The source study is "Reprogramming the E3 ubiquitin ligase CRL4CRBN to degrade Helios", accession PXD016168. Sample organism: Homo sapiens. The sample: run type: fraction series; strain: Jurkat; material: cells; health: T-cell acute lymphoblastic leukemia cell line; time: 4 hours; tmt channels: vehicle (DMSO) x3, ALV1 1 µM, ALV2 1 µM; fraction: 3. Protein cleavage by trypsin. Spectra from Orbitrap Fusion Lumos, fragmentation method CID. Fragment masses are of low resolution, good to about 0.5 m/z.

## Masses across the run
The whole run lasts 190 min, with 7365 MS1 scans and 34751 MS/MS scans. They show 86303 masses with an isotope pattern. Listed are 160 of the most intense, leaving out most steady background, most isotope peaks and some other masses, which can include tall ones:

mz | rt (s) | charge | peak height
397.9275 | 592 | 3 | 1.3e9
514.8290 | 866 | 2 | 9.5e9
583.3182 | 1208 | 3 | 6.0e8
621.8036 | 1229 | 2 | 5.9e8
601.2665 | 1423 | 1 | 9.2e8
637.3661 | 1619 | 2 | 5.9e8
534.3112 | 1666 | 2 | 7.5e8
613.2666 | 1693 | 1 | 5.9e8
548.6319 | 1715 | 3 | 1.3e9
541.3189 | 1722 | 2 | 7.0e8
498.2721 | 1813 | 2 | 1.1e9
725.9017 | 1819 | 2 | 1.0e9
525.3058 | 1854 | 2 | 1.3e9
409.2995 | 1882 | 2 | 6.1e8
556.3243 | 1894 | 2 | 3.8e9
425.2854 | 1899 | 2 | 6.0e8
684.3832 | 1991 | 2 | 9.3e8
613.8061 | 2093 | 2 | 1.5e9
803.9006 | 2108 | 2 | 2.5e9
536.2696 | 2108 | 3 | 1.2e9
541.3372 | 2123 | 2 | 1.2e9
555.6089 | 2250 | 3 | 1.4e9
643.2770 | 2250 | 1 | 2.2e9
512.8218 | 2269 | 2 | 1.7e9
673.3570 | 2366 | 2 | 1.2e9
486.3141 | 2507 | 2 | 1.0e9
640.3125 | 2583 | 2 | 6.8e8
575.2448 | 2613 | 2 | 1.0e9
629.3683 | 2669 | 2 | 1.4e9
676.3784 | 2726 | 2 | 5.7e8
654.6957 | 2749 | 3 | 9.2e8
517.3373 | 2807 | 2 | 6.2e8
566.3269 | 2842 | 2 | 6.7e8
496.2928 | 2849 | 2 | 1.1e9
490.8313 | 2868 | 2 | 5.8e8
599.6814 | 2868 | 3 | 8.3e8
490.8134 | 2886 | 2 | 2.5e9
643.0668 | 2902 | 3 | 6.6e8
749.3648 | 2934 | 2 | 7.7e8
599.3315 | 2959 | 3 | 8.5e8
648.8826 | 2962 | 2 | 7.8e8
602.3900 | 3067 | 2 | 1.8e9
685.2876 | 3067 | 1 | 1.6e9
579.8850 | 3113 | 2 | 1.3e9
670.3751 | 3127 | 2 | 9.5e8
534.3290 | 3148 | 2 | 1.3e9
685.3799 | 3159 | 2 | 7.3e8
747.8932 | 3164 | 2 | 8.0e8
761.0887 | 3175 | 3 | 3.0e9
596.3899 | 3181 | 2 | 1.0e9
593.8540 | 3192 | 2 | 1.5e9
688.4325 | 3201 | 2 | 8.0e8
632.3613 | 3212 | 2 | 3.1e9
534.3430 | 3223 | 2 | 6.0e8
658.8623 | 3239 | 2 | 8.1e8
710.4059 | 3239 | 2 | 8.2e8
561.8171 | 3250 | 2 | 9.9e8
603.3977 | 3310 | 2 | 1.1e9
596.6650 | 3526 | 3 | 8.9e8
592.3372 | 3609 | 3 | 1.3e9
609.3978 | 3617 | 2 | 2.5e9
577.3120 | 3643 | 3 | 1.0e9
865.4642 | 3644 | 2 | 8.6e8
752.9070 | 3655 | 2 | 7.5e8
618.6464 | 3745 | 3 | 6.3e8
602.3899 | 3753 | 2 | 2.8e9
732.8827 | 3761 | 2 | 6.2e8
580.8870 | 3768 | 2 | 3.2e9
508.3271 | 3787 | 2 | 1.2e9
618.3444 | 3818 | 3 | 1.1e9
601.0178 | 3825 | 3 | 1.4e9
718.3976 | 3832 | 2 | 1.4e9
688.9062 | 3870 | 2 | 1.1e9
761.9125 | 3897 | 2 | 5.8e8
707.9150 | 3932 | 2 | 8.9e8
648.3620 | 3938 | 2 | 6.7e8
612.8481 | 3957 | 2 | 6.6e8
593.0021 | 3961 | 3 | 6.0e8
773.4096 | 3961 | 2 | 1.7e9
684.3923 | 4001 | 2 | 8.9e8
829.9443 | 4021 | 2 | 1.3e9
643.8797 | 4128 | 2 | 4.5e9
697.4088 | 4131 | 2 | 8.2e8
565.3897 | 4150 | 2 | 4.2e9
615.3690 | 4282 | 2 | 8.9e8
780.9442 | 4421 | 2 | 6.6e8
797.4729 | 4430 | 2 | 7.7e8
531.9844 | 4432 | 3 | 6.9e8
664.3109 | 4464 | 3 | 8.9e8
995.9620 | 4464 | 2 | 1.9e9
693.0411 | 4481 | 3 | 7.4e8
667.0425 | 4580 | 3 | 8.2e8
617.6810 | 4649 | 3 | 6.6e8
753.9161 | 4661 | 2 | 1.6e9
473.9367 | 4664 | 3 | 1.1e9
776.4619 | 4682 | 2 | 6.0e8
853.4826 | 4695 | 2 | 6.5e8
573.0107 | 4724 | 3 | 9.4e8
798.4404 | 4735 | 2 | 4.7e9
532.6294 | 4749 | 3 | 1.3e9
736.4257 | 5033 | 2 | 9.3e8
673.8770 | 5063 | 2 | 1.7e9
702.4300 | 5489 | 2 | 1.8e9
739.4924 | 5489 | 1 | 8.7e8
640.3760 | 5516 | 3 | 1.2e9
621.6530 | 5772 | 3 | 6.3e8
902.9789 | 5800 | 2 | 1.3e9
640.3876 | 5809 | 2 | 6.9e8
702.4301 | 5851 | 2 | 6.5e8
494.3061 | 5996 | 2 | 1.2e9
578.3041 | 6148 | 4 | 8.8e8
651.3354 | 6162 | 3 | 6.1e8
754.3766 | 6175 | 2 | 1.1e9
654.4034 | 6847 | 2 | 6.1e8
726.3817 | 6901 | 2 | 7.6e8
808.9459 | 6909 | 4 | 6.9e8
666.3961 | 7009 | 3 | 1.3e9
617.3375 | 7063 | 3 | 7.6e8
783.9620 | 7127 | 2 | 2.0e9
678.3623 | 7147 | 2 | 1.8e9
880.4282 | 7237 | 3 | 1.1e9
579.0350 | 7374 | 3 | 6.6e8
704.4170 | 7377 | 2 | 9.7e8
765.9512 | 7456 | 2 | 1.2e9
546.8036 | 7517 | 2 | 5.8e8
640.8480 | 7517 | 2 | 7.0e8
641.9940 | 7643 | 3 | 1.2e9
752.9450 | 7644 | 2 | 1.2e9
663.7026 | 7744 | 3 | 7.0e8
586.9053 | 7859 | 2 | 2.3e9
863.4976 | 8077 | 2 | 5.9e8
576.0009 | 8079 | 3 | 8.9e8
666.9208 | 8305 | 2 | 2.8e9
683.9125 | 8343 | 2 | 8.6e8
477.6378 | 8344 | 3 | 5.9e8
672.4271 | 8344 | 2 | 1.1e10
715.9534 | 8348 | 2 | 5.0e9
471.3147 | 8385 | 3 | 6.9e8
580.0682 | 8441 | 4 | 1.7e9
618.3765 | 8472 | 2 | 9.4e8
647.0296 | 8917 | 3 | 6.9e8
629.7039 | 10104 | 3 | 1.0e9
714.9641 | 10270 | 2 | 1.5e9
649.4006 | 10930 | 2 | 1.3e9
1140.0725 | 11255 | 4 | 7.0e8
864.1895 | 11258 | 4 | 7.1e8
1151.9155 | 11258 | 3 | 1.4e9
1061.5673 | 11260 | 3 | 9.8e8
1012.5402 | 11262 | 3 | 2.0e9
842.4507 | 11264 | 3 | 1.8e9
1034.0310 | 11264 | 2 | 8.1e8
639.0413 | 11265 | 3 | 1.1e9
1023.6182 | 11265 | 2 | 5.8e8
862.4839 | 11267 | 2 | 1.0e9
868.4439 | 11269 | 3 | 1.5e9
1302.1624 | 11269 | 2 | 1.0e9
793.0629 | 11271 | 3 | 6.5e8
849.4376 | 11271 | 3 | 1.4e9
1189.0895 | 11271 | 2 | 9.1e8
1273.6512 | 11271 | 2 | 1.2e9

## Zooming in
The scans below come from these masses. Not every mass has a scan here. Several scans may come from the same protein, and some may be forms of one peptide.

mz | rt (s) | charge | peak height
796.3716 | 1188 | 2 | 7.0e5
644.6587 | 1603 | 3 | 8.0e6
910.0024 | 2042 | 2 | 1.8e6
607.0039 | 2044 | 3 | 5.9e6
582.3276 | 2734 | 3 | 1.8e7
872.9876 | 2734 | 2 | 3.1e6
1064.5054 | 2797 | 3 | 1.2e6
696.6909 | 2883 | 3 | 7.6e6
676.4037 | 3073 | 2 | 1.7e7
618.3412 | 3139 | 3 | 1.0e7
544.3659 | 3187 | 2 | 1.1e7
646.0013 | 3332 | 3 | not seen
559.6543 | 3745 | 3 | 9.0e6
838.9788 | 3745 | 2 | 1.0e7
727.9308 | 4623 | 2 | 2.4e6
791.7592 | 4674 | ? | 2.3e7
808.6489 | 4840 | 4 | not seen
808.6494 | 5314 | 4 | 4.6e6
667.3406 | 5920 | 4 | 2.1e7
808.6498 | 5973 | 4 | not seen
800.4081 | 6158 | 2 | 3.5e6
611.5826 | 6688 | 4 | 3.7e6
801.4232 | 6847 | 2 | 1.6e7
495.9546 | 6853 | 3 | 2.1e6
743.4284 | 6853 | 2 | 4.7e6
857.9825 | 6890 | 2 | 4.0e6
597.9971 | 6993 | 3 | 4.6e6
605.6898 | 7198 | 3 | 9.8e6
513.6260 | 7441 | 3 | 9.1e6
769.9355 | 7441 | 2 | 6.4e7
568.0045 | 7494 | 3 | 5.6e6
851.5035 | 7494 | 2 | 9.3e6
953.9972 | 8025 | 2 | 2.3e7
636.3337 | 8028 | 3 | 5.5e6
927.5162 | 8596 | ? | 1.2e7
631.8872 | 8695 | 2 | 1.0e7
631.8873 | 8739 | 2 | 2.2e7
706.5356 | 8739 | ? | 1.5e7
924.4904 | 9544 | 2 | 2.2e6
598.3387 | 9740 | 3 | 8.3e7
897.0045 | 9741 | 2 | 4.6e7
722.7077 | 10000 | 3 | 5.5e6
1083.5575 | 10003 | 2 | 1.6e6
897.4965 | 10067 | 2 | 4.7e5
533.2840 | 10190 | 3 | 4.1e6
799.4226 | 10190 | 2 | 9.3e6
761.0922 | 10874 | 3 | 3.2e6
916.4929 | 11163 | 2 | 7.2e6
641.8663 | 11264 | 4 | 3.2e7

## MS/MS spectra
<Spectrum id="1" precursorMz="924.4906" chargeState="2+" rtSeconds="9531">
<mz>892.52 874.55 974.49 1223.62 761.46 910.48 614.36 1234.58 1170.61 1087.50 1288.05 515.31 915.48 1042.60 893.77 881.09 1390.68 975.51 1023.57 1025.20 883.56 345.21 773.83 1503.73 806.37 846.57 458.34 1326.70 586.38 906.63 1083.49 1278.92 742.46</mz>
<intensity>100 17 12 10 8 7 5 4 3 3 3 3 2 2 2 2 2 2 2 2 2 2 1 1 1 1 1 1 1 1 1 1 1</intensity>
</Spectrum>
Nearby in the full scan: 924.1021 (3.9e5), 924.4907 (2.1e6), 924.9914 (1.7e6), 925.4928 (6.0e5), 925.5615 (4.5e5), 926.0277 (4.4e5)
Matched peaks: b6 = 874.55, y9 = 974.49, b5 = 761.46, b4 = 614.36, y11 = 1234.58, y10 = 1087.50, b3 = 515.31, p-H2O++ = 915.48, b8 = 1042.60, y9 isotope = 975.51
Putative peptide: (tmt)-DLGVFIPAPM(ox)AQGMR [60%]; alternatively (tmt)-DLGVFIPAPMAQGM(ox)R [35%]

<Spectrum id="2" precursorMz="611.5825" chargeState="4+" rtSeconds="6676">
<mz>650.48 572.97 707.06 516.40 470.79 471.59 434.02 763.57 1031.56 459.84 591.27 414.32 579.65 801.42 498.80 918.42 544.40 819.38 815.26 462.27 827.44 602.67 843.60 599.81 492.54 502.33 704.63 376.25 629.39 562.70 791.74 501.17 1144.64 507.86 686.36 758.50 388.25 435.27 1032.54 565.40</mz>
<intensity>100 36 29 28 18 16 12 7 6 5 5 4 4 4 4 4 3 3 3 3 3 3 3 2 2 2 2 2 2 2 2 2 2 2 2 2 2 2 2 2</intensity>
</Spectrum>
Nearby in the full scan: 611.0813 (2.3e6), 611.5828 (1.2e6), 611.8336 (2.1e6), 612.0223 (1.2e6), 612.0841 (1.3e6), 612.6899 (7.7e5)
Matched peaks: y9++ = 650.48, b8++ = 572.97, y10++ = 707.06, b7++ = 516.40, y9+++ = 434.02, y11++ = 763.57, b7 = 1031.56, b6 = 918.42, y7++ = 544.40, b13++ = 827.44, y12++ = 843.60, y1 = 376.25, b4 = 629.39, b8 = 1144.64, b5 = 758.50, b2 = 388.25, b7 isotope = 1032.54
Putative peptide: (tmt)-ASIQEC(cam)ILPDSPLYHNK(tmt) [99%]

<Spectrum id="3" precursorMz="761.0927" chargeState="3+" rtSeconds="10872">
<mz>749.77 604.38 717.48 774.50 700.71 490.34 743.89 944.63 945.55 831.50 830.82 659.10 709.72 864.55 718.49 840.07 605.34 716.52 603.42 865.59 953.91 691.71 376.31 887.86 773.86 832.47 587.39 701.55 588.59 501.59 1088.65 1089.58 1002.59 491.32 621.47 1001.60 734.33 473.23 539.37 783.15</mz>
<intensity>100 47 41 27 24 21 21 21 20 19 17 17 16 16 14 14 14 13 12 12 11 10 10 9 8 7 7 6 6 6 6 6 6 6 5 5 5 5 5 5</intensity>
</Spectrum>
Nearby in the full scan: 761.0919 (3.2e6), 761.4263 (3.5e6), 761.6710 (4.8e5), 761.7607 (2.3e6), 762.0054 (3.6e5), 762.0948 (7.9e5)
Matched peaks: y3 = 604.38, y4 = 717.48, y2 or b2 = 490.34, b6 = 944.63, b5 = 831.50, b11++ = 659.10, b12++ = 709.72, y5 = 864.55, y4 isotope = 718.49, y3 isotope = 605.34, b4 = 716.52, b3 = 603.42, b16++ = 953.91, y1 = 376.31, b5 isotope = 832.47, y3-NH3 = 587.39, b8 = 1088.65, b10-H2O++ = 621.47, b7 = 1001.60, b13++ = 783.15
Putative peptide: (tmt)-PYIIDLGSGNGTFLNNK(tmt) [99%]

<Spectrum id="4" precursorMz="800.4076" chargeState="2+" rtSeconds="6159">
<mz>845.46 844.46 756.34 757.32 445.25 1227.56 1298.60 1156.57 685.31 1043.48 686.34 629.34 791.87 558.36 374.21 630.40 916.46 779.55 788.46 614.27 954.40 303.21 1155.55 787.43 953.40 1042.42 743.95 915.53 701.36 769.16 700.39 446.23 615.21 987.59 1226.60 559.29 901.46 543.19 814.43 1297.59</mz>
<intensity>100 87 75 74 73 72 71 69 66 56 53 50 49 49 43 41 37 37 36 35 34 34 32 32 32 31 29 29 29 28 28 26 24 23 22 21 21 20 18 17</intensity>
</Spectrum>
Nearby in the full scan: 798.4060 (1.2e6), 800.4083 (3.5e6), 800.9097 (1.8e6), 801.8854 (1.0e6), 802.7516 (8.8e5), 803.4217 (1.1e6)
Matched peaks: y10 = 844.46, b9 = 756.34, y5 = 445.25, b8 = 685.31, y7 = 629.34, y6 = 558.36, y4 = 374.21, b7 = 614.27, y3 = 303.21, b14 = 1155.55, y9 = 787.43, b12-H2O = 953.40, b13 = 1042.42, y18++ = 743.95, y11 = 915.53, y8 = 700.39, y5 isotope = 446.23, b15 = 1226.60, y6 isotope = 559.29, b6 = 543.19, b16 = 1297.59
Putative peptide: (ac)-AASEAAAAAGSAALAAGAR [99%]

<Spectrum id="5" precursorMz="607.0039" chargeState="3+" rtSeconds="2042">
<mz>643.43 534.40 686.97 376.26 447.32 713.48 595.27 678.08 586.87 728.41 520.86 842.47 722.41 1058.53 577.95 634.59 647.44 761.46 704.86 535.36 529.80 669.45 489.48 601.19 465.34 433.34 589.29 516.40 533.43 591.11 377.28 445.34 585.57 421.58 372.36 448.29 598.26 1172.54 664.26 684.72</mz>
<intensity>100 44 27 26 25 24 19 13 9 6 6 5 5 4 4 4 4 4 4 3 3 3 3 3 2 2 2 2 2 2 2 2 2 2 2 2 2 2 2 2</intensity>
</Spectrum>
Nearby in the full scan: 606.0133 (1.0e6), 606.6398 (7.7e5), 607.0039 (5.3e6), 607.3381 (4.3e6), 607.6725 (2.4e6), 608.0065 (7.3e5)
Matched peaks: b9++ = 643.43, y3 = 534.40, b10++ = 686.97, y1 = 376.26, y2 = 447.32, b11-H2O++ = 713.48, b10-H2O++ = 678.08, b8++ = 586.87, b4 = 728.41, b7-H2O++ = 520.86, b5 = 842.47, b7 = 1058.53, b8-H2O++ = 577.95, y4 = 647.44, y5 = 761.46, y3 isotope = 535.36, b7++ = 529.80, y7++ = 489.48, p-H2O+++ = 601.19, b6++ = 465.34, y3-H2O = 516.40, y1 isotope = 377.28, y2 isotope = 448.29, b8 = 1172.54
Putative peptide: (tmt)-QQEINSENLSAK(tmt) [99%]

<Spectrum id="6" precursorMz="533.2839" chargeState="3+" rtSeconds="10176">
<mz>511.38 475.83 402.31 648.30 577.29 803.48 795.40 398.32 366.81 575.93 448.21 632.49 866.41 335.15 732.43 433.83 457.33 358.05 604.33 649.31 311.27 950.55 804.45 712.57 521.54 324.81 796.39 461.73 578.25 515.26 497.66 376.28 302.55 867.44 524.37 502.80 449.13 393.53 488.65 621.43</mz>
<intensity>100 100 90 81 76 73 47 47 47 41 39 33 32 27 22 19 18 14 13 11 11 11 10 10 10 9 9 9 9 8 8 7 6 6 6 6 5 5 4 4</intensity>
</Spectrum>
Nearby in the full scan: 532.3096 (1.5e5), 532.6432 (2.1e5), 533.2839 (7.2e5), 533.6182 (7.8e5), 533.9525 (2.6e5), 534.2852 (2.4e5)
Matched peaks: b7++ = 511.38, b6++ = 475.83, b5++ = 402.31, y5 = 648.30, y4 = 577.29, b5 = 803.48, y6 = 795.40, y6++ = 398.32, b8++ = 575.93, y3 = 448.21, b9++ = 632.49, y7 = 866.41, y2 = 335.15, b4 = 732.43, y7++ = 433.83, b2 = 457.33, b3 = 604.33, y5 isotope = 649.31, b6 = 950.55, b5 isotope = 804.45, b10++ = 712.57, y5++ = 324.81, y6 isotope = 796.39, y4 isotope = 578.25, y8++ = 497.66, y7 isotope = 867.44, y3 isotope = 449.13, y8-H2O++ = 488.65
Putative peptide: (tmt)-LNFQAFAELC(cam)R [99%]

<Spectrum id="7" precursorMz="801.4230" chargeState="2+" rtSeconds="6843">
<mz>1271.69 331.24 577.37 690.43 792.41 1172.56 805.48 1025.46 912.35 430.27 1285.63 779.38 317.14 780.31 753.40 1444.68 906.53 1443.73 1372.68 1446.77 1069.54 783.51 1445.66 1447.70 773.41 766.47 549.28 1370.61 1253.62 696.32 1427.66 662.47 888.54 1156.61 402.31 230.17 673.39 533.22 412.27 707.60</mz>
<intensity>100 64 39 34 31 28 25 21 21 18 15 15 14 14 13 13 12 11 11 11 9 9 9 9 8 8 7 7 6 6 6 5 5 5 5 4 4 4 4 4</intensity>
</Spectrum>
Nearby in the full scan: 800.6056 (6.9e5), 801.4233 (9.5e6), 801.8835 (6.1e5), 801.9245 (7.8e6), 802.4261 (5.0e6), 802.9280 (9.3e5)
Matched peaks: b9 = 1271.69, y3 = 331.24, b3 = 577.37, b4 = 690.43, p-H2O++ = 792.41, y10 = 1172.56, b5 = 805.48, y9 = 1025.46, y8 = 912.35, b2 = 430.27, y11 = 1285.63, y7-H2O = 779.38, b1 = 317.14, b6 = 906.53, b7 = 1069.54, a3 = 549.28, b10 = 1370.61, b9-H2O = 1253.62, y6 = 696.32, b11 = 1427.66, a4 = 662.47, b6-H2O = 888.54, b8 = 1156.61, a2 = 402.31, b4-NH3 = 673.39, y5 = 533.22, b2-H2O = 412.27
Putative peptide: (tmt)-SLFIDTYSDVGR [99%]

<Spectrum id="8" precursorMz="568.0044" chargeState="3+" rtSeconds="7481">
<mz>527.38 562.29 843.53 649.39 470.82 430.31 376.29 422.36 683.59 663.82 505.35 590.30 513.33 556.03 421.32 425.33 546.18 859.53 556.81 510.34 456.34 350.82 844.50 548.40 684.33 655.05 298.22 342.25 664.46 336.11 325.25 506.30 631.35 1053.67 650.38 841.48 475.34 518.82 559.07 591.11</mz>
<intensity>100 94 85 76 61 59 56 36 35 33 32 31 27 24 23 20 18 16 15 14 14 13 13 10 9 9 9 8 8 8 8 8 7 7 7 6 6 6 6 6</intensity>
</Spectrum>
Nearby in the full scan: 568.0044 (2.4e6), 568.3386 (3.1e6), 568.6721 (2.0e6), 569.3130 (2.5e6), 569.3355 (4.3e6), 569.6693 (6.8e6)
Matched peaks: b7++ = 527.38, b5 = 843.53, y4 = 649.39, b6++ = 470.82, y6++ = 430.31, y1 = 376.29, b5++ = 422.36, b4 = 683.59, b10++ = 663.82, y2 = 505.35, b9-H2O++ = 590.30, y6-H2O++ = 421.32, y6 = 859.53, y7++ = 510.34, b2 = 456.34, b5 isotope = 844.50, b10-H2O++ = 655.05, b4++ = 342.25, y4++ = 325.25, y2 isotope = 506.30, y4-H2O = 631.35, b7 = 1053.67, y4 isotope = 650.38, y6-H2O = 841.48
Putative peptide: (tmt)-LLLNC(cam)PLSGEK(tmt) [99%]

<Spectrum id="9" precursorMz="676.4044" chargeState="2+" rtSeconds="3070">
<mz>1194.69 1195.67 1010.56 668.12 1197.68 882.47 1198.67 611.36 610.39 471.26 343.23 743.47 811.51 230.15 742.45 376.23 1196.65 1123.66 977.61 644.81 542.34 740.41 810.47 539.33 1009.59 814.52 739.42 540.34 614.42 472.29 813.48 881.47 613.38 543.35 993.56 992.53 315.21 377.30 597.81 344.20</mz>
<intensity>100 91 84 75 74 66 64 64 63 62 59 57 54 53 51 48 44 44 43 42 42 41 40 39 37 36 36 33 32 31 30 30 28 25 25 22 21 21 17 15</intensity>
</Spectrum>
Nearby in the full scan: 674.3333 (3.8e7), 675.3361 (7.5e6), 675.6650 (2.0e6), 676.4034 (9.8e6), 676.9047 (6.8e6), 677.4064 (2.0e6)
Matched peaks: y3 = 610.39, b2 = 471.26, b1 = 343.23, b5 = 742.45, y1 = 376.23, b3 = 542.34, y5 = 810.47, y2 = 539.33, y7 = 1009.59, y4 = 739.42, b6 = 813.48, y6 = 881.47, b4 = 613.38, y7-NH3 = 992.53, a1 = 315.21
Putative peptide: (tmt)-LQAAEAYK(tmt) [99%]

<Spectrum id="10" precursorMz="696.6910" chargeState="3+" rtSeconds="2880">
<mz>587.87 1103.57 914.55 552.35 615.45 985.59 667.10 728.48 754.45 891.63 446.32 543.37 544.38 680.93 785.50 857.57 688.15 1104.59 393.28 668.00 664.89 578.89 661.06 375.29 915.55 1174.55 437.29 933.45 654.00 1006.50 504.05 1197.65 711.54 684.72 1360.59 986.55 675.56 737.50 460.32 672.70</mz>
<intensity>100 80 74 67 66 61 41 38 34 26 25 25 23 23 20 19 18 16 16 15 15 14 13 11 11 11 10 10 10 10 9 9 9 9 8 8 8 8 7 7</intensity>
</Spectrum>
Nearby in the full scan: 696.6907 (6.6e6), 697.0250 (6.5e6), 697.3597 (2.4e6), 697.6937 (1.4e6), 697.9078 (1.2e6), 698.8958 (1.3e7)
Matched peaks: y10++ = 587.87, y9 = 1103.57, b8 = 914.55, y9++ = 552.35, b5 = 615.45, b9 = 985.59, b6 = 728.48, y6 = 754.45, y7++ = 446.32, y12++ = 680.93, b7 = 785.50, b15++ = 857.57, y9 isotope = 1104.59, b7++ = 393.28, y10-H2O++ = 578.89, y3 = 375.29, b8 isotope = 915.55, y10 = 1174.55, y8 = 1006.50, y8++ = 504.05, b11 = 1197.65, b13++ = 711.54, y12 = 1360.59, b9 isotope = 986.55, y13++ = 737.50, y12-NH3++ = 672.70
Putative peptide: (tmt)-ASGVALGEAPDHSYESLR [99%]

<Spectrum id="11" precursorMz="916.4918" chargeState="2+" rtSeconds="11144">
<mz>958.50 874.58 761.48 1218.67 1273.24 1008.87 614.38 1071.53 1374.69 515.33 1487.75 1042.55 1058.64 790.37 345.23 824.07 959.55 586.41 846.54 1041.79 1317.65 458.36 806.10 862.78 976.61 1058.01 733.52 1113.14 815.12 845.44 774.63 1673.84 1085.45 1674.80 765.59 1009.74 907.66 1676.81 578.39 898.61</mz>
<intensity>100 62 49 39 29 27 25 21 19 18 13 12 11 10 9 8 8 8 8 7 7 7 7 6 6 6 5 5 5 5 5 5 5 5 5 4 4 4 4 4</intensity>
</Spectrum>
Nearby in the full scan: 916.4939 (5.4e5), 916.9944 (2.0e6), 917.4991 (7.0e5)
Matched peaks: y9 = 958.50, b6 = 874.58, b5 = 761.48, y11 = 1218.67, b4 = 614.38, y10 = 1071.53, y13 = 1374.69, b3 = 515.33, y14 = 1487.75, b8 = 1042.55, y7 = 790.37, b1 = 345.23, y9 isotope = 959.55, a4 = 586.41, a6 = 846.54, y12 = 1317.65, b2 = 458.36, a5 = 733.52, p-H2O++ = 907.66
Putative peptide: (tmt)-DLGVFIPAPMAQGMR [99%]

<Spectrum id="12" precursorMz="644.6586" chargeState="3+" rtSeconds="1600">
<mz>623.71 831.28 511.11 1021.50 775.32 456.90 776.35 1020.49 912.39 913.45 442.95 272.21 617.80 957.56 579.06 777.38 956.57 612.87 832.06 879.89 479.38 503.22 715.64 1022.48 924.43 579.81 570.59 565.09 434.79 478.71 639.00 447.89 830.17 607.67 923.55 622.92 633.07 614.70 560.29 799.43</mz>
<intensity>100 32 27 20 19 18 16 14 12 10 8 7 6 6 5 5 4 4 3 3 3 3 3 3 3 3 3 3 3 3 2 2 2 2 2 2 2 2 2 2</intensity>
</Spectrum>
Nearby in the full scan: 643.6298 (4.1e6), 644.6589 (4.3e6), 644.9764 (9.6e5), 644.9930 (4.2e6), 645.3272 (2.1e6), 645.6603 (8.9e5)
Matched peaks: y9++ = 511.11, b6 = 775.32, b7++ = 456.90, y7 = 776.35, y9 = 1020.49, b7 = 912.39, y7 isotope = 777.38, b3 = 503.22, y8 = 923.55, b4 = 560.29
Putative peptide: (tmt)-SGEGSQHPFGAM(ox)NIVR [99%]

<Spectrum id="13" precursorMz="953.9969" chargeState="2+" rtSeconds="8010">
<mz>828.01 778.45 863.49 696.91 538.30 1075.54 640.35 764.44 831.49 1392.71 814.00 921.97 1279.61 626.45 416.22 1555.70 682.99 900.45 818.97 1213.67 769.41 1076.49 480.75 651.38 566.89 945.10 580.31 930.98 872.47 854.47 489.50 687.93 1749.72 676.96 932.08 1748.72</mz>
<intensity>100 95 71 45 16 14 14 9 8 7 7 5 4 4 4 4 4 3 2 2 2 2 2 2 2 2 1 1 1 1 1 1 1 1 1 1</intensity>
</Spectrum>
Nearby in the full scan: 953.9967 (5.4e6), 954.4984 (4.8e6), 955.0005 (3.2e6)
Matched peaks: b10++ = 828.01, b9++ = 778.45, b11++ = 863.49, b8++ = 696.91, b5 = 1075.54, b7++ = 640.35, b3 = 831.49, b8 = 1392.71, b7 = 1279.61, b9 = 1555.70, b10-H2O++ = 818.97
Putative peptide: (tmt)-EK(tmt)DEDGFLYVAY [99%]

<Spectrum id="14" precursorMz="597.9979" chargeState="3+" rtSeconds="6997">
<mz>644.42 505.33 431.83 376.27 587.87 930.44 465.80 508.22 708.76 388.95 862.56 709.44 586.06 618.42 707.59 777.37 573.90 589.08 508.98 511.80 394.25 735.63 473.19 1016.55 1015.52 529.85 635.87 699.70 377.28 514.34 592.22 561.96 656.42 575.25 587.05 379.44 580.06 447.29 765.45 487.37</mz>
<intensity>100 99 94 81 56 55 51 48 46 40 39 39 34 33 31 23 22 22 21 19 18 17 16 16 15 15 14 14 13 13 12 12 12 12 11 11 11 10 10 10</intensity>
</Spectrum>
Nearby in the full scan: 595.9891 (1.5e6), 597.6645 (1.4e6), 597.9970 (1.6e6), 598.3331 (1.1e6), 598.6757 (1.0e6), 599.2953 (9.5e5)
Matched peaks: b9++ = 644.42, y2 = 505.33, y5++ = 431.83, y1 = 376.27, b8++ = 587.87, b6 = 930.44, b6++ = 465.80, b10++ = 708.76, y5 = 862.56, y3 = 618.42, y6++ = 511.80, y1 isotope = 377.28, b7++ = 514.34, p-H2O+++ = 592.22, b4 = 656.42, y4 = 765.45, y2-H2O = 487.37
Putative peptide: (tmt)-LSPENC(cam)PFLEK(tmt) [99%]

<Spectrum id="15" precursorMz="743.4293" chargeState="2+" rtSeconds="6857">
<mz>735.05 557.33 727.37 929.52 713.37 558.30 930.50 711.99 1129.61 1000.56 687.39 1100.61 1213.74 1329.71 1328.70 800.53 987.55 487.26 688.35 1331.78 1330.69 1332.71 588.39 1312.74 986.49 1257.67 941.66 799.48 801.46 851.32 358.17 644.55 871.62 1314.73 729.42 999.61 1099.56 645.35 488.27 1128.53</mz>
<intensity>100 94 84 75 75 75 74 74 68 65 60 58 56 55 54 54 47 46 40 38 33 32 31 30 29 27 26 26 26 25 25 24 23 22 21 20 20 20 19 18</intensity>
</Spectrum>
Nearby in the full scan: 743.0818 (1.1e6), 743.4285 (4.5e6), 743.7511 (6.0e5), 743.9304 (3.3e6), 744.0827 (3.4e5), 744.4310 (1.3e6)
Matched peaks: y5 = 557.33, b6 = 929.52, b4 = 687.39, b5 = 800.53, b2 = 487.26, b7 = 986.49, y7 = 799.48, b5 isotope = 801.46, b1 = 358.17, y9 = 999.61, b8 = 1099.56, b2 isotope = 488.27, y10 = 1128.53
Putative peptide: (tmt)-QEAELEGLLVR [99%]

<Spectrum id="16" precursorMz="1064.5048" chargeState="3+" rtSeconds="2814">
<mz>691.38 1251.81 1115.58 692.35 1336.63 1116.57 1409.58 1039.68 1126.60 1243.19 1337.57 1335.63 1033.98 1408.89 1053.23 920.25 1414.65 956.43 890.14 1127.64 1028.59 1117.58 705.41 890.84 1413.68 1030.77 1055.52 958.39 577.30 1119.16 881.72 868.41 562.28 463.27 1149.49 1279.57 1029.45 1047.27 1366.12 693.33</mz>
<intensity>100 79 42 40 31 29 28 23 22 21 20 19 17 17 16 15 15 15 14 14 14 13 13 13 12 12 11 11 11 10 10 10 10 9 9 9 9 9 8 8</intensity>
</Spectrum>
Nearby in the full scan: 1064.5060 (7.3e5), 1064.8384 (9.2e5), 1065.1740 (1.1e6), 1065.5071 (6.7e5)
Matched peaks: b5 = 691.38, y7 = 1115.58, b5 isotope = 692.35, y7 isotope = 1116.57, b10 = 1126.60, y9 = 1335.63, b28++ = 1408.89, b8 = 956.43, y16++ = 890.14, b10 isotope = 1127.64, y6 = 1028.59, y4 = 705.41, b13 = 1413.68, b9 = 1055.52, y3 = 577.30, y5 = 868.41, b4 = 562.28, y2 = 463.27, y6 isotope = 1029.45
Putative peptide: (tmt)-SSSAEPPAVAGTEGGGGGSAGYSC(cam)YQNSK(tmt) [90%]

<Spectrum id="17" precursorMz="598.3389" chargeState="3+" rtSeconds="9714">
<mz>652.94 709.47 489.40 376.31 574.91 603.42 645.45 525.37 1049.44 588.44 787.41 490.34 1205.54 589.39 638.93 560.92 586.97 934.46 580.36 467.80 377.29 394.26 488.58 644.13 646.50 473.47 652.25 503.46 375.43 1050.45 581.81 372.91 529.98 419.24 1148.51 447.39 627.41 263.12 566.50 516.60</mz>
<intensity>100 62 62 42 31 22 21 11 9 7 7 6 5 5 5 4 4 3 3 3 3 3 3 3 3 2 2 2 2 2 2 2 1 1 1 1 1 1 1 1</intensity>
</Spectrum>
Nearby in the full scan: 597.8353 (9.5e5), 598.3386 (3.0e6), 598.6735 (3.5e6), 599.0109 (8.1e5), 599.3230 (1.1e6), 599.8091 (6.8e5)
Matched peaks: b9++ = 652.94, b10++ = 709.47, y2 = 489.40, y1 = 376.31, b7++ = 574.91, b8++ = 603.42, y4 = 645.45, b6++ = 525.37, b6 = 1049.44, y3 = 588.44, b4 = 787.41, y2 isotope = 490.34, b8 = 1205.54, b5 = 934.46, b5++ = 467.80, y1 isotope = 377.29, b4++ = 394.26, y4 isotope = 646.50, b6 isotope = 1050.45, b7 = 1148.51
Putative peptide: (tmt)-ENQWFDVGVIK(tmt) [99%]

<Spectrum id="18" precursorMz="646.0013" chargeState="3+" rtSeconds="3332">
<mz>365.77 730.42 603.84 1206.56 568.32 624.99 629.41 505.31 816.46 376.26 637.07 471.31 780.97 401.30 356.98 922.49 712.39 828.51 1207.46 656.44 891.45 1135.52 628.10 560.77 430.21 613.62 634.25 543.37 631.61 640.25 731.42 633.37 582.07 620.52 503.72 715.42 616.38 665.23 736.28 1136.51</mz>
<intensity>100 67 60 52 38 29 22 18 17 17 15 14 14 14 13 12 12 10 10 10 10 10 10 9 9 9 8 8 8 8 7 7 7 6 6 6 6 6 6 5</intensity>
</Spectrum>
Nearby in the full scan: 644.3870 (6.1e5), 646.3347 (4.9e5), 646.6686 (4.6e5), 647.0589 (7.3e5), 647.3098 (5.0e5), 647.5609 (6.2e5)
Matched peaks: y4++ = 365.77, y4 = 730.42, b8++ = 603.84, b8 = 1206.56, b3 or b7++ = 568.32, y2 = 505.31, y1 = 376.26, b2 = 471.31, b11++ or y11-H2O++ = 780.97, y5++ = 401.30, y4-H2O = 712.39, b8 isotope = 1207.46, b5 = 891.45, b7 = 1135.52, p-H2O+++ = 640.25, y4 isotope = 731.42, y3 = 633.37, b6++ = 503.72, y3-NH3 = 616.38, b7 isotope = 1136.51
Putative peptide: (tmt)-QLPC(cam)YDEAPQEK(tmt) [99%]

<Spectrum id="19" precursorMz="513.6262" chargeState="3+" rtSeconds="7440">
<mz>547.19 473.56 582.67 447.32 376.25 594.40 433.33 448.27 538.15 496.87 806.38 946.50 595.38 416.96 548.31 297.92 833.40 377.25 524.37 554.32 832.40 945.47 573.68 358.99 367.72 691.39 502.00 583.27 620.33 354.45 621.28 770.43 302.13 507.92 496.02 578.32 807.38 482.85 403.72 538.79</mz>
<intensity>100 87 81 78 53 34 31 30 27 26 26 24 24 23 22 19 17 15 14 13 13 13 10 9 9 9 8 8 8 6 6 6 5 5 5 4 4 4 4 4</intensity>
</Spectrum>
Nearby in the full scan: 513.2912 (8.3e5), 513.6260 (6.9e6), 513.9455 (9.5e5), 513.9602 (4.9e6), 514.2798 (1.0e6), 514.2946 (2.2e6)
Matched peaks: b7++ = 547.19, b6++ = 473.56, b8++ = 582.67, y2 = 447.32, y1 = 376.25, y3 = 594.40, y2 isotope = 448.27, b5++ = 416.96, y3++ = 297.92, b5 = 832.40, b6 = 945.47, b3 = 620.33, y4++ = 354.45, p-H2O+++ = 507.92
Putative peptide: (tmt)-FENPDLFAK(tmt) [99%]

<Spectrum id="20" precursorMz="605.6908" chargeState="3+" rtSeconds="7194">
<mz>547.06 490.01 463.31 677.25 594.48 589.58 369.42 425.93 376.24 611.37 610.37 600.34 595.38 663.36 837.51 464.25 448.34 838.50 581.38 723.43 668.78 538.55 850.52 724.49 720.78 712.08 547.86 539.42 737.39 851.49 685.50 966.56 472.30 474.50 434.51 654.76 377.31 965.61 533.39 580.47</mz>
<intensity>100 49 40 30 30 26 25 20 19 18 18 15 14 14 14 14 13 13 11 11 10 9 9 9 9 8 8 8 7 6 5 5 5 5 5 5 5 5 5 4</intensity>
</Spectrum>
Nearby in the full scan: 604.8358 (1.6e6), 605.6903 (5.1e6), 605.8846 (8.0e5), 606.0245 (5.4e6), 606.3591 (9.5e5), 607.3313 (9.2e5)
Matched peaks: b7++ = 547.06, b6++ = 490.01, y2 = 463.31, b9++ = 677.25, b8-H2O++ = 594.48, b4++ = 369.42, b5++ = 425.93, y1 = 376.24, y3 = 610.37, y9-H2O++ = 663.36, y5 = 837.51, y2 isotope = 464.25, a3 = 581.38, y4 = 723.43, b5 = 850.52, b4 = 737.39, b2 = 472.30, y1 isotope = 377.31, y6 = 965.61
Putative peptide: (tmt)-ELHQLQNLFSK(tmt) [99%]

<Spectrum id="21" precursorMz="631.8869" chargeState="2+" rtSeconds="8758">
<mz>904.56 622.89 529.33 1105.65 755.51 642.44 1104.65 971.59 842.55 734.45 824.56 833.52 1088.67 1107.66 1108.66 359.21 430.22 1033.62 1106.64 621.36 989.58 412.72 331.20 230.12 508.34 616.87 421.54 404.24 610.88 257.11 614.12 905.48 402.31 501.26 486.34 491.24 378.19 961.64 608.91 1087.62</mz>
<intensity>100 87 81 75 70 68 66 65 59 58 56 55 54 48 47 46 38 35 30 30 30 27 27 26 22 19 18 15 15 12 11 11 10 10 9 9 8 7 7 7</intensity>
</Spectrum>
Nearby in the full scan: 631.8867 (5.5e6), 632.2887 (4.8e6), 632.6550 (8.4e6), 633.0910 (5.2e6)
Matched peaks: y8 = 904.56, p-H2O++ = 622.89, b3 = 529.33, b5 = 755.51, b4 = 642.44, b7-H2O = 971.59, b6 = 842.55, y6 = 734.45, y7 = 833.52, b8 = 1088.67, b1 = 359.21, b2 = 430.22, y5 = 621.36, b7 = 989.58, a1 = 331.20, y4 = 508.34, y3-NH3 = 404.24, y2-NH3 = 257.11, y8 isotope = 905.48, a2 = 402.31, a3 = 501.26, y4-NH3 = 491.24, a7 = 961.64
Putative peptide: (tmt)-EAVILSFVR [99%]

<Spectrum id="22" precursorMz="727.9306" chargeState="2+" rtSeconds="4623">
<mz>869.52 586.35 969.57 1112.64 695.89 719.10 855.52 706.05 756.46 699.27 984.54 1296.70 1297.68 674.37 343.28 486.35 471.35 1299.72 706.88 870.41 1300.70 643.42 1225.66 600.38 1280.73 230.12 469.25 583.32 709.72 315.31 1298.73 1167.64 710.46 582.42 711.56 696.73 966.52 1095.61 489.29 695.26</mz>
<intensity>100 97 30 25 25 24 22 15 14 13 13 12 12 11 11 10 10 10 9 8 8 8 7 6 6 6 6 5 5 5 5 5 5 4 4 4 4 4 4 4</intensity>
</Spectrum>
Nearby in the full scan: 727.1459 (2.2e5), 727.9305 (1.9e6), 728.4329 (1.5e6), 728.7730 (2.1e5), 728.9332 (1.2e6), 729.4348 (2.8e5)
Matched peaks: y8 = 869.52, b3 = 586.35, b7 = 969.57, y10 = 1112.64, p-H2O++ = 719.10, b6 = 855.52, b5 = 756.46, y6 = 699.27, y9 = 984.54, b1 = 343.28, y4 = 486.35, b2 = 471.35, y8 isotope = 870.41, b4 = 643.42, y5 = 600.38, b10 = 1280.73, y4-NH3 = 469.25, y5-NH3 = 583.32, a1 = 315.31, b9 = 1167.64, y5-H2O = 582.42, y9-H2O = 966.52, y10-NH3 = 1095.61
Putative peptide: (tmt)-LQDGIVNPTIR [99%]

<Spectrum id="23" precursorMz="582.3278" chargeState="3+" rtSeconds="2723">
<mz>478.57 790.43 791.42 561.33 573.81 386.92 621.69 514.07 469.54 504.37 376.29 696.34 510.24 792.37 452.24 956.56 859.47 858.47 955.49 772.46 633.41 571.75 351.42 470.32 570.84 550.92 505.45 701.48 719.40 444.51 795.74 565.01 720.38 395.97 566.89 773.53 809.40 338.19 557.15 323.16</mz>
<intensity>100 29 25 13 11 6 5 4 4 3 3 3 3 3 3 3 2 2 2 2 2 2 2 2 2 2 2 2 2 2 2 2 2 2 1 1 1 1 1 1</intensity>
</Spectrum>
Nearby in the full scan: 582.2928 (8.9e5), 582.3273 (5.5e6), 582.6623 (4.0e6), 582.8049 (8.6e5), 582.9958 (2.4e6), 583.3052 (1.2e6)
Matched peaks: y6++ = 478.57, b6 = 790.43, b6-H2O++ = 386.92, y7++ = 514.07, y2 = 504.37, y1 = 376.29, y5 = 858.47, y6 = 955.49, b6-H2O = 772.46, y3 = 633.41
Putative peptide: (tmt)-SM(ox)LAAAPPQEQK(tmt) [99%]

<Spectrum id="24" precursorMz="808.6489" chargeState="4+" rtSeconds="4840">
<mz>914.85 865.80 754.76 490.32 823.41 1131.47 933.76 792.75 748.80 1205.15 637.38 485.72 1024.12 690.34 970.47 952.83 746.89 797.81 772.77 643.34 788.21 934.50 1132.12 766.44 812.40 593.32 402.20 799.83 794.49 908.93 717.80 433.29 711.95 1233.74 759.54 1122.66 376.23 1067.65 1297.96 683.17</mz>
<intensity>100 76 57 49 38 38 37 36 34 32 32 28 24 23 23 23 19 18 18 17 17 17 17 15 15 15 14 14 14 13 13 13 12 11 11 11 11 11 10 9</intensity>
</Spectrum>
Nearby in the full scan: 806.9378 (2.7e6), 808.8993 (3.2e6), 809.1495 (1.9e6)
Matched peaks: b23+++ = 914.85, b22+++ = 865.80, b19+++ = 754.76, y3 = 490.32, y6 = 823.41, b19++ = 1131.47, b24+++ = 933.76, b20++ = 1205.15, y4 = 637.38, y7++ = 485.72, y17++ or b17++ = 1024.12, b11++ = 690.34, y7 = 970.47, b25+++ = 952.83, b12++ = 746.89, b6 = 934.50, y5 = 766.44, b13++ = 812.40, b9++ or y9++ = 593.32, y2 = 433.29, b21++ = 1233.74, b19-H2O++ = 1122.66, y1 = 376.23, b18++ = 1067.65, b22++ = 1297.96, y17+++ or b17+++ = 683.17
Putative peptide: (tmt)-SNQLFN(deam)GHGGHIMPPTQSQFGEM(ox)GGK(tmt) [80%]; alternatively (tmt)-SN(deam)QLFNGHGGHIMPPTQSQFGEM(ox)GGK(tmt) [10%]

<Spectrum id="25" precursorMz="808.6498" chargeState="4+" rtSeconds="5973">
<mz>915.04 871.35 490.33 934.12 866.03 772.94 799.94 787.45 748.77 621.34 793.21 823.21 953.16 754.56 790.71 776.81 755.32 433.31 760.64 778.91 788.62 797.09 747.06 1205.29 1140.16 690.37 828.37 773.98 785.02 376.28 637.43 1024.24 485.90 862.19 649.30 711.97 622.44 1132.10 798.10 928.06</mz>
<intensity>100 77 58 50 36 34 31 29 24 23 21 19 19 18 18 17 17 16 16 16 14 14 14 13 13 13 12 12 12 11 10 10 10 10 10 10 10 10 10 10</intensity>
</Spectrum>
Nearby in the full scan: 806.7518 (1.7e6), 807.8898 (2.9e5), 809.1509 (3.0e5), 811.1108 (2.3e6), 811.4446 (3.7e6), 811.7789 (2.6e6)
Matched peaks: b23+++ = 915.04, y3 = 490.33, b24+++ or b6 = 934.12, b22+++ = 866.03, y6 = 823.21, y2 = 433.31, b12++ = 747.06, b20++ = 1205.29, b11++ = 690.37, y1 = 376.28, y4 = 637.43, y17++ or b17++ = 1024.24, y7++ = 485.90
Putative peptide: (tmt)-SNQLFN(deam)GHGGHIMPPTQSQFGEM(ox)GGK(tmt) [65%]; alternatively (tmt)-SN(deam)QLFNGHGGHIMPPTQSQFGEM(ox)GGK(tmt) [10%]; alternatively (tmt)-SN(deam)QLFNGHGGHIM(ox)PPTQSQFGEMGGK(tmt) [10%]; alternatively none of these [15%]

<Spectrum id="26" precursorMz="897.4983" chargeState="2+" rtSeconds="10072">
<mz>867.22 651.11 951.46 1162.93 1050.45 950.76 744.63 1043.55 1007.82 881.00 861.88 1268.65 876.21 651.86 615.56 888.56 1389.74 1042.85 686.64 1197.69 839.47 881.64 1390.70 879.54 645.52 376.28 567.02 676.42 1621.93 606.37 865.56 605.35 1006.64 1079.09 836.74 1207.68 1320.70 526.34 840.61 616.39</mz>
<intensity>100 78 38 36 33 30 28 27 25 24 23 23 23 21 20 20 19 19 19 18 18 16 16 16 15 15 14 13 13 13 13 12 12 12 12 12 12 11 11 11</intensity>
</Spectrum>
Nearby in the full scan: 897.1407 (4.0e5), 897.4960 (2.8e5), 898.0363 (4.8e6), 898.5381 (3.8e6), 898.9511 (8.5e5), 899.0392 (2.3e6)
Matched peaks: b6 = 1050.45, y5 = 744.63, p-H2O++ = 888.56, y4 = 645.52, y1 = 376.28, y7 = 1006.64, y9 = 1320.70
Putative peptide: (tmt)-EN(deam)QWFDVGVIK(tmt) [40%]; alternatively none of these [60%]

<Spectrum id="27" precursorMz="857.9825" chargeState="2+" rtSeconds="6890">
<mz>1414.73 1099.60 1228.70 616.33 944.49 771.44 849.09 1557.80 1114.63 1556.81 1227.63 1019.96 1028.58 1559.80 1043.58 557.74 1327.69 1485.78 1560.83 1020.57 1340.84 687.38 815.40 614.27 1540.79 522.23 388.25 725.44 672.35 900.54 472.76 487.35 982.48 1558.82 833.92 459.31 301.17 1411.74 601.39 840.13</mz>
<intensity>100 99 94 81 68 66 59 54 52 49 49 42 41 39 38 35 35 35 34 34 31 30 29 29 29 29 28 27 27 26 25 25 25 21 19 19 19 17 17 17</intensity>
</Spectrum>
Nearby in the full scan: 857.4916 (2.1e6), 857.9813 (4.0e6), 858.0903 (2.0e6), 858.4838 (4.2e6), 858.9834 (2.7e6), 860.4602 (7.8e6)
Matched peaks: y13 = 1414.73, y10 = 1099.60, y11 = 1228.70, b4 = 616.33, b7 = 944.49, y7 = 771.44, p-H2O++ = 849.09, b9 = 1114.63, b10 = 1227.63, y9 = 1028.58, b8 = 1043.58, y12 = 1327.69, b11 = 1340.84, b5 = 687.38, b6 = 815.40, b13 = 1540.79, b2 = 388.25, y6 = 672.35, y8 = 900.54, b3 = 487.35, a3 = 459.31, b1 = 301.17, b12 = 1411.74, y5 = 601.39
Putative peptide: (tmt)-ASVEAQEVALLAER [99%]

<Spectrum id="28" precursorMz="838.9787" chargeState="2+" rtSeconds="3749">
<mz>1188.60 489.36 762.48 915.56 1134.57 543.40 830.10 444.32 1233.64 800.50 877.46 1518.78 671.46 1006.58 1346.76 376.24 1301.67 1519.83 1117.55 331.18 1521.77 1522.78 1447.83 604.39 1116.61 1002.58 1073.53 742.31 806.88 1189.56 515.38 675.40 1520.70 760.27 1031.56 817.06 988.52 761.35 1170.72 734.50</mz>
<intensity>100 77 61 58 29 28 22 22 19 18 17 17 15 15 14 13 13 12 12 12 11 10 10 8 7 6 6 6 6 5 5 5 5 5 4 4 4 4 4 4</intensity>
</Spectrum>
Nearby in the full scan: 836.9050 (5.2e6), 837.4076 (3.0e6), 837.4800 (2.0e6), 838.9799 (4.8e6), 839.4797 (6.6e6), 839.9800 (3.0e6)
Matched peaks: b9 = 1188.60, y2 = 489.36, y5 = 762.48, b6 = 915.56, y8 = 1134.57, b3 = 543.40, p-H2O++ = 830.10, b2 = 444.32, y9 = 1233.64, b5 = 800.50, y6 = 877.46, b4 = 671.46, y7 = 1006.58, y10 = 1346.76, y1 = 376.24, b10 = 1301.67, y8-NH3 = 1117.55, b1 = 331.18, y3 = 604.39, y8-H2O = 1116.61, b7 = 1002.58, b8 = 1073.53, b9 isotope = 1189.56, a3 = 515.38, y4 = 675.40, y7-H2O = 988.52, b9-H2O = 1170.72
Putative peptide: (tmt)-TLVQEDSADLK(tmt) [99%]

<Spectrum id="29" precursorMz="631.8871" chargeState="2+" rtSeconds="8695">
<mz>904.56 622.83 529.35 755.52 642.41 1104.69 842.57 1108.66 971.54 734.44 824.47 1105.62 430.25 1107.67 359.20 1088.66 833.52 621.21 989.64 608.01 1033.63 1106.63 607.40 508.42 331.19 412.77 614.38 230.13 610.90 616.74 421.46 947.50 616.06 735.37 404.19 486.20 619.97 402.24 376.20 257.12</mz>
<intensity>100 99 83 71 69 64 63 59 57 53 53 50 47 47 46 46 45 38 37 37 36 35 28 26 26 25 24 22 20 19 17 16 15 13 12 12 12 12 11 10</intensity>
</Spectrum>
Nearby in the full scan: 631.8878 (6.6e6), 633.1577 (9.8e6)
The same precursor as scan 21. Recurring here: scan 21's b6, b7, b8, y4, y5, y6, y7 and y8.
Matched peaks: y8 = 904.56, p-H2O++ = 622.83, b3 = 529.35, b5 = 755.52, b4 = 642.41, b6 = 842.57, b7-H2O = 971.54, y6 = 734.44, b6-H2O = 824.47, b2 = 430.25, b1 = 359.20, b8 = 1088.66, y7 = 833.52, y5 = 621.21, b7 = 989.64, y4 = 508.42, a1 = 331.19, a4 = 614.38, y3 = 421.46, y6 isotope = 735.37, y3-NH3 = 404.19, a2 = 402.24, y2-NH3 = 257.12
Putative peptide: (tmt)-EAVILSFVR [99%]

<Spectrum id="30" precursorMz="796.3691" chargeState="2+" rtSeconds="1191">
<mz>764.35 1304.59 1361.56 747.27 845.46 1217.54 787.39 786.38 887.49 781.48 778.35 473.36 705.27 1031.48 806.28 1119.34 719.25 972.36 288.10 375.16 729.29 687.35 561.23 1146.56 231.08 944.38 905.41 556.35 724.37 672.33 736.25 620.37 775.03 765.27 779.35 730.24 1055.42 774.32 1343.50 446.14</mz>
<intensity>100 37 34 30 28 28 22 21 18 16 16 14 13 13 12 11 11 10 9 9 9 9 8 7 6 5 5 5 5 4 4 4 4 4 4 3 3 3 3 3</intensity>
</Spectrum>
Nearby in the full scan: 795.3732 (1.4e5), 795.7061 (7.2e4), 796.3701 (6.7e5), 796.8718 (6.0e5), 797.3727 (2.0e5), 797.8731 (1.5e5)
Matched peaks: b12 = 1304.59, b13 = 1361.56, b11 = 1217.54, p-H2O++ = 787.39, b6 = 786.38, b7 = 887.49, y8 = 705.27, b9 = 1031.48, y9 = 806.28, y3 = 288.10, y4 = 375.16, b5 = 687.35, y6 = 561.23, b10 = 1146.56, y2 = 231.08, b8 = 944.38, y10 = 905.41, b13-H2O = 1343.50, y5 = 446.14
Putative peptide: (tmt)-SGPSEVTGSDASGPD [99%]

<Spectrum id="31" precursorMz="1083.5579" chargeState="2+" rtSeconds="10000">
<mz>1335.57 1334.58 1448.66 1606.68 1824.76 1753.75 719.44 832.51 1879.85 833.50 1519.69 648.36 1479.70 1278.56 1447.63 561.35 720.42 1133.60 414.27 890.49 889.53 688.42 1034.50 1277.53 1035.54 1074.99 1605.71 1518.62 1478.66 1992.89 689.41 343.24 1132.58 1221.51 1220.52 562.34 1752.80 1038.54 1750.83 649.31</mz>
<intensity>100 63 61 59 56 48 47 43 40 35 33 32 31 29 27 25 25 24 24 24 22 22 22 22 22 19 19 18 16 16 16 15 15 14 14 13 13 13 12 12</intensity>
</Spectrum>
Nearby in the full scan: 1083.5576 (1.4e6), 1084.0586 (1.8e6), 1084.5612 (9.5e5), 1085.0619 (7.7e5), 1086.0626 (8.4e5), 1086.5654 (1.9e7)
Matched peaks: y13 = 1334.58, b5 = 719.44, b6 = 832.51, b4 = 648.36, y14 = 1447.63, b3 = 561.35, b5 isotope = 720.42, b2 = 414.27, b7 = 889.53, y6 = 688.42, y9 = 1034.50, y12 = 1277.53, y16 = 1605.71, y15 = 1518.62, b13 = 1478.66, b1 = 343.24, b10 = 1132.58, y11 = 1220.52, y17 = 1752.80, b4 isotope = 649.31
Putative peptide: (tmt)-LAFSALGGGEC(cam)GESLAELR [99%]

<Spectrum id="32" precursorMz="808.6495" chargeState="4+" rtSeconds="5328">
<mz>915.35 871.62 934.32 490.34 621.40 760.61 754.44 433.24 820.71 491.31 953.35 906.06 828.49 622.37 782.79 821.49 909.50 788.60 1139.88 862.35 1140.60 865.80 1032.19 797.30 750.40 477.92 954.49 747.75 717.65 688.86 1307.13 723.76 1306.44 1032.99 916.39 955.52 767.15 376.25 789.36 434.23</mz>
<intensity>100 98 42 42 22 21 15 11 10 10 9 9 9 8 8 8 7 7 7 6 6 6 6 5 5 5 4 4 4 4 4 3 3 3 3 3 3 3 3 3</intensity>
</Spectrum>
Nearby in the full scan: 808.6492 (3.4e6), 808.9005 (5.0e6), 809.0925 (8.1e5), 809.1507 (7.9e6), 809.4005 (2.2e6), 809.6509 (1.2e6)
Matched peaks: y3 = 490.34, y4 = 621.40, y2 = 433.24, b13++ = 820.71, y3 isotope = 491.31, b21+++ = 828.49, y4 isotope = 622.37, y20-H2O++ = 1140.60, b17++ = 1032.19, y5 = 750.40, y7++ = 477.92, y1 = 376.25, y2 isotope = 434.23
Putative peptide: (tmt)-SNQLFN(deam)GHGGHIM(ox)PPTQSQFGEMGGK(tmt) [60%]; alternatively (tmt)-SN(deam)QLFNGHGGHIM(ox)PPTQSQFGEMGGK(tmt) [10%]; alternatively none of these [30%]

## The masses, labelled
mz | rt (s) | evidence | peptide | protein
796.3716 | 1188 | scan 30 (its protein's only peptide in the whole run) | (tmt)-SGPSEVTGSDASGPD | WDR70 (rests on one peptide)
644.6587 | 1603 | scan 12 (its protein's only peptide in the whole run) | (tmt)-SGEGSQHPFGAM(ox)NIVR | HIKESHI (rests on one peptide)
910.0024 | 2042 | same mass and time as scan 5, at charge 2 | (tmt)-QQEINSENLSAK(tmt) | NAA16
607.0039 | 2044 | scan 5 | (tmt)-QQEINSENLSAK(tmt) | NAA16
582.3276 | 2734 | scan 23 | (tmt)-SM(ox)LAAAPPQEQK(tmt) | PABPC4
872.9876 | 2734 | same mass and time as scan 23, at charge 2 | (tmt)-SM(ox)LAAAPPQEQK(tmt) | PABPC4
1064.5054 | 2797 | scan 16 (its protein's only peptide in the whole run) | (tmt)-SSSAEPPAVAGTEGGGGGSAGYSC(cam)YQNSK(tmt) | FAM216A (rests on one peptide)
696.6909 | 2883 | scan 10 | (tmt)-ASGVALGEAPDHSYESLR | ECH1
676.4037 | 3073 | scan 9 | (tmt)-LQAAEAYK(tmt) | CCDC88B
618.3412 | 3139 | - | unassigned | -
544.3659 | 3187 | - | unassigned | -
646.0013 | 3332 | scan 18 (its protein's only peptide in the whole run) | (tmt)-QLPC(cam)YDEAPQEK(tmt) | MROH1 (rests on one peptide)
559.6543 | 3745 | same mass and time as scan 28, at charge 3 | (tmt)-TLVQEDSADLK(tmt) | MTCL2
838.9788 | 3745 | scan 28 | (tmt)-TLVQEDSADLK(tmt) | MTCL2
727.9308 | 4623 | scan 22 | (tmt)-LQDGIVNPTIR | ATMIN
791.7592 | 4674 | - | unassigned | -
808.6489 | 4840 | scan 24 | (tmt)-SNQLFN(deam)GHGGHIMPPTQSQFGEM(ox)GGK(tmt) (site uncertain) | EIF4G2
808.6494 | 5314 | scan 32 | (tmt)-SNQLFN(deam)GHGGHIM(ox)PPTQSQFGEMGGK(tmt) (uncertain) | EIF4G2, if the peptide is right
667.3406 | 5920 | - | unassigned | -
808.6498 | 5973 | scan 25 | (tmt)-SNQLFN(deam)GHGGHIMPPTQSQFGEM(ox)GGK(tmt) (site uncertain) | EIF4G2
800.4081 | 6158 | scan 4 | (ac)-AASEAAAAAGSAALAAGAR | ATMIN
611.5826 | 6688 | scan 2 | (tmt)-ASIQEC(cam)ILPDSPLYHNK(tmt) | SMPD4
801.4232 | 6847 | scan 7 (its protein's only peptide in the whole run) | (tmt)-SLFIDTYSDVGR | FBXO3 (rests on one peptide)
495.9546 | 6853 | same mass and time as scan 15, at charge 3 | (tmt)-QEAELEGLLVR | CCDC88B
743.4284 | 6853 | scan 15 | (tmt)-QEAELEGLLVR | CCDC88B
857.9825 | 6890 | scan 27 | (tmt)-ASVEAQEVALLAER | CCDC88B
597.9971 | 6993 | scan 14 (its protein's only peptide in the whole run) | (tmt)-LSPENC(cam)PFLEK(tmt) | SPG11 (rests on one peptide)
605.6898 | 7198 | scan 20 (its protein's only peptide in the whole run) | (tmt)-ELHQLQNLFSK(tmt) | PIGO (rests on one peptide)
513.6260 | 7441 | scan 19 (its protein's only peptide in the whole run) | (tmt)-FENPDLFAK(tmt) | DIAPH2 (rests on one peptide)
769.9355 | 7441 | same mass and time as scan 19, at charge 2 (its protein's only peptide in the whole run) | (tmt)-FENPDLFAK(tmt) | DIAPH2 (rests on one peptide)
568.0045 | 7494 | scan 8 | (tmt)-LLLNC(cam)PLSGEK(tmt) | URB2
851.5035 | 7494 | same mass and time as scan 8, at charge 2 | (tmt)-LLLNC(cam)PLSGEK(tmt) | URB2
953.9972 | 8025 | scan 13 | (tmt)-EK(tmt)DEDGFLYVAY | GABARAPL2
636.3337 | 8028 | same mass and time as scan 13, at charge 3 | (tmt)-EK(tmt)DEDGFLYVAY | GABARAPL2
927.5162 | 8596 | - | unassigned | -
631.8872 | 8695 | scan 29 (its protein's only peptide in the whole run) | (tmt)-EAVILSFVR | IGHMBP2 (rests on one peptide)
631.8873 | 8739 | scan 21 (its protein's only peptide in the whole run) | (tmt)-EAVILSFVR | IGHMBP2 (rests on one peptide)
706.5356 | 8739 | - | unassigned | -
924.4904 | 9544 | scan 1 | (tmt)-DLGVFIPAPM(ox)AQGMR (site uncertain) | EIF4G2
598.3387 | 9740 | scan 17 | (tmt)-ENQWFDVGVIK(tmt) | HCFC1
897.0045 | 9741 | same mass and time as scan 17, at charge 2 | (tmt)-ENQWFDVGVIK(tmt) | HCFC1
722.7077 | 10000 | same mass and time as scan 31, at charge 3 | (tmt)-LAFSALGGGEC(cam)GESLAELR | MTCL2
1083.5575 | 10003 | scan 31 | (tmt)-LAFSALGGGEC(cam)GESLAELR | MTCL2
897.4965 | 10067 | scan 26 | (tmt)-EN(deam)QWFDVGVIK(tmt) (only a guess) | HCFC1, if the peptide is right
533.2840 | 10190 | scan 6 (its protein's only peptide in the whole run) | (tmt)-LNFQAFAELC(cam)R | ITPK1 (rests on one peptide)
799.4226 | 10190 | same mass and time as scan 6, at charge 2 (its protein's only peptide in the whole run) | (tmt)-LNFQAFAELC(cam)R | ITPK1 (rests on one peptide)
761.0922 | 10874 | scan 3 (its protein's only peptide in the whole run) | (tmt)-PYIIDLGSGNGTFLNNK(tmt) | SNIP1 (rests on one peptide)
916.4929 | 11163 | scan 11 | (tmt)-DLGVFIPAPMAQGMR | EIF4G2
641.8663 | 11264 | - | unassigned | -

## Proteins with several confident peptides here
- Scans 1, 11, 24 and 25: 2 peptides of Eukaryotic translation initiation factor 4 gamma 2 (EIF4G2, P78344). These scans cover residues 333-347 and 403-428 of its 907 residues. Scan 32 may belong here too.
- Scans 4 and 22: 2 peptides of ATM interactor (ATMIN, O43313). These scans cover residues 2-20 and 111-121 of its 823 residues.
- Scans 9, 15 and 27: 3 peptides of Coiled-coil domain-containing protein 88B (CCDC88B, A6NC98). These scans cover residues 343-350, 1088-1098 and 1128-1141 of its 1476 residues.
- Scans 28 and 31: 2 peptides of Microtubule cross-linking factor 2 (MTCL2, O94964). These scans cover residues 375-385 and 495-513 of its 1661 residues.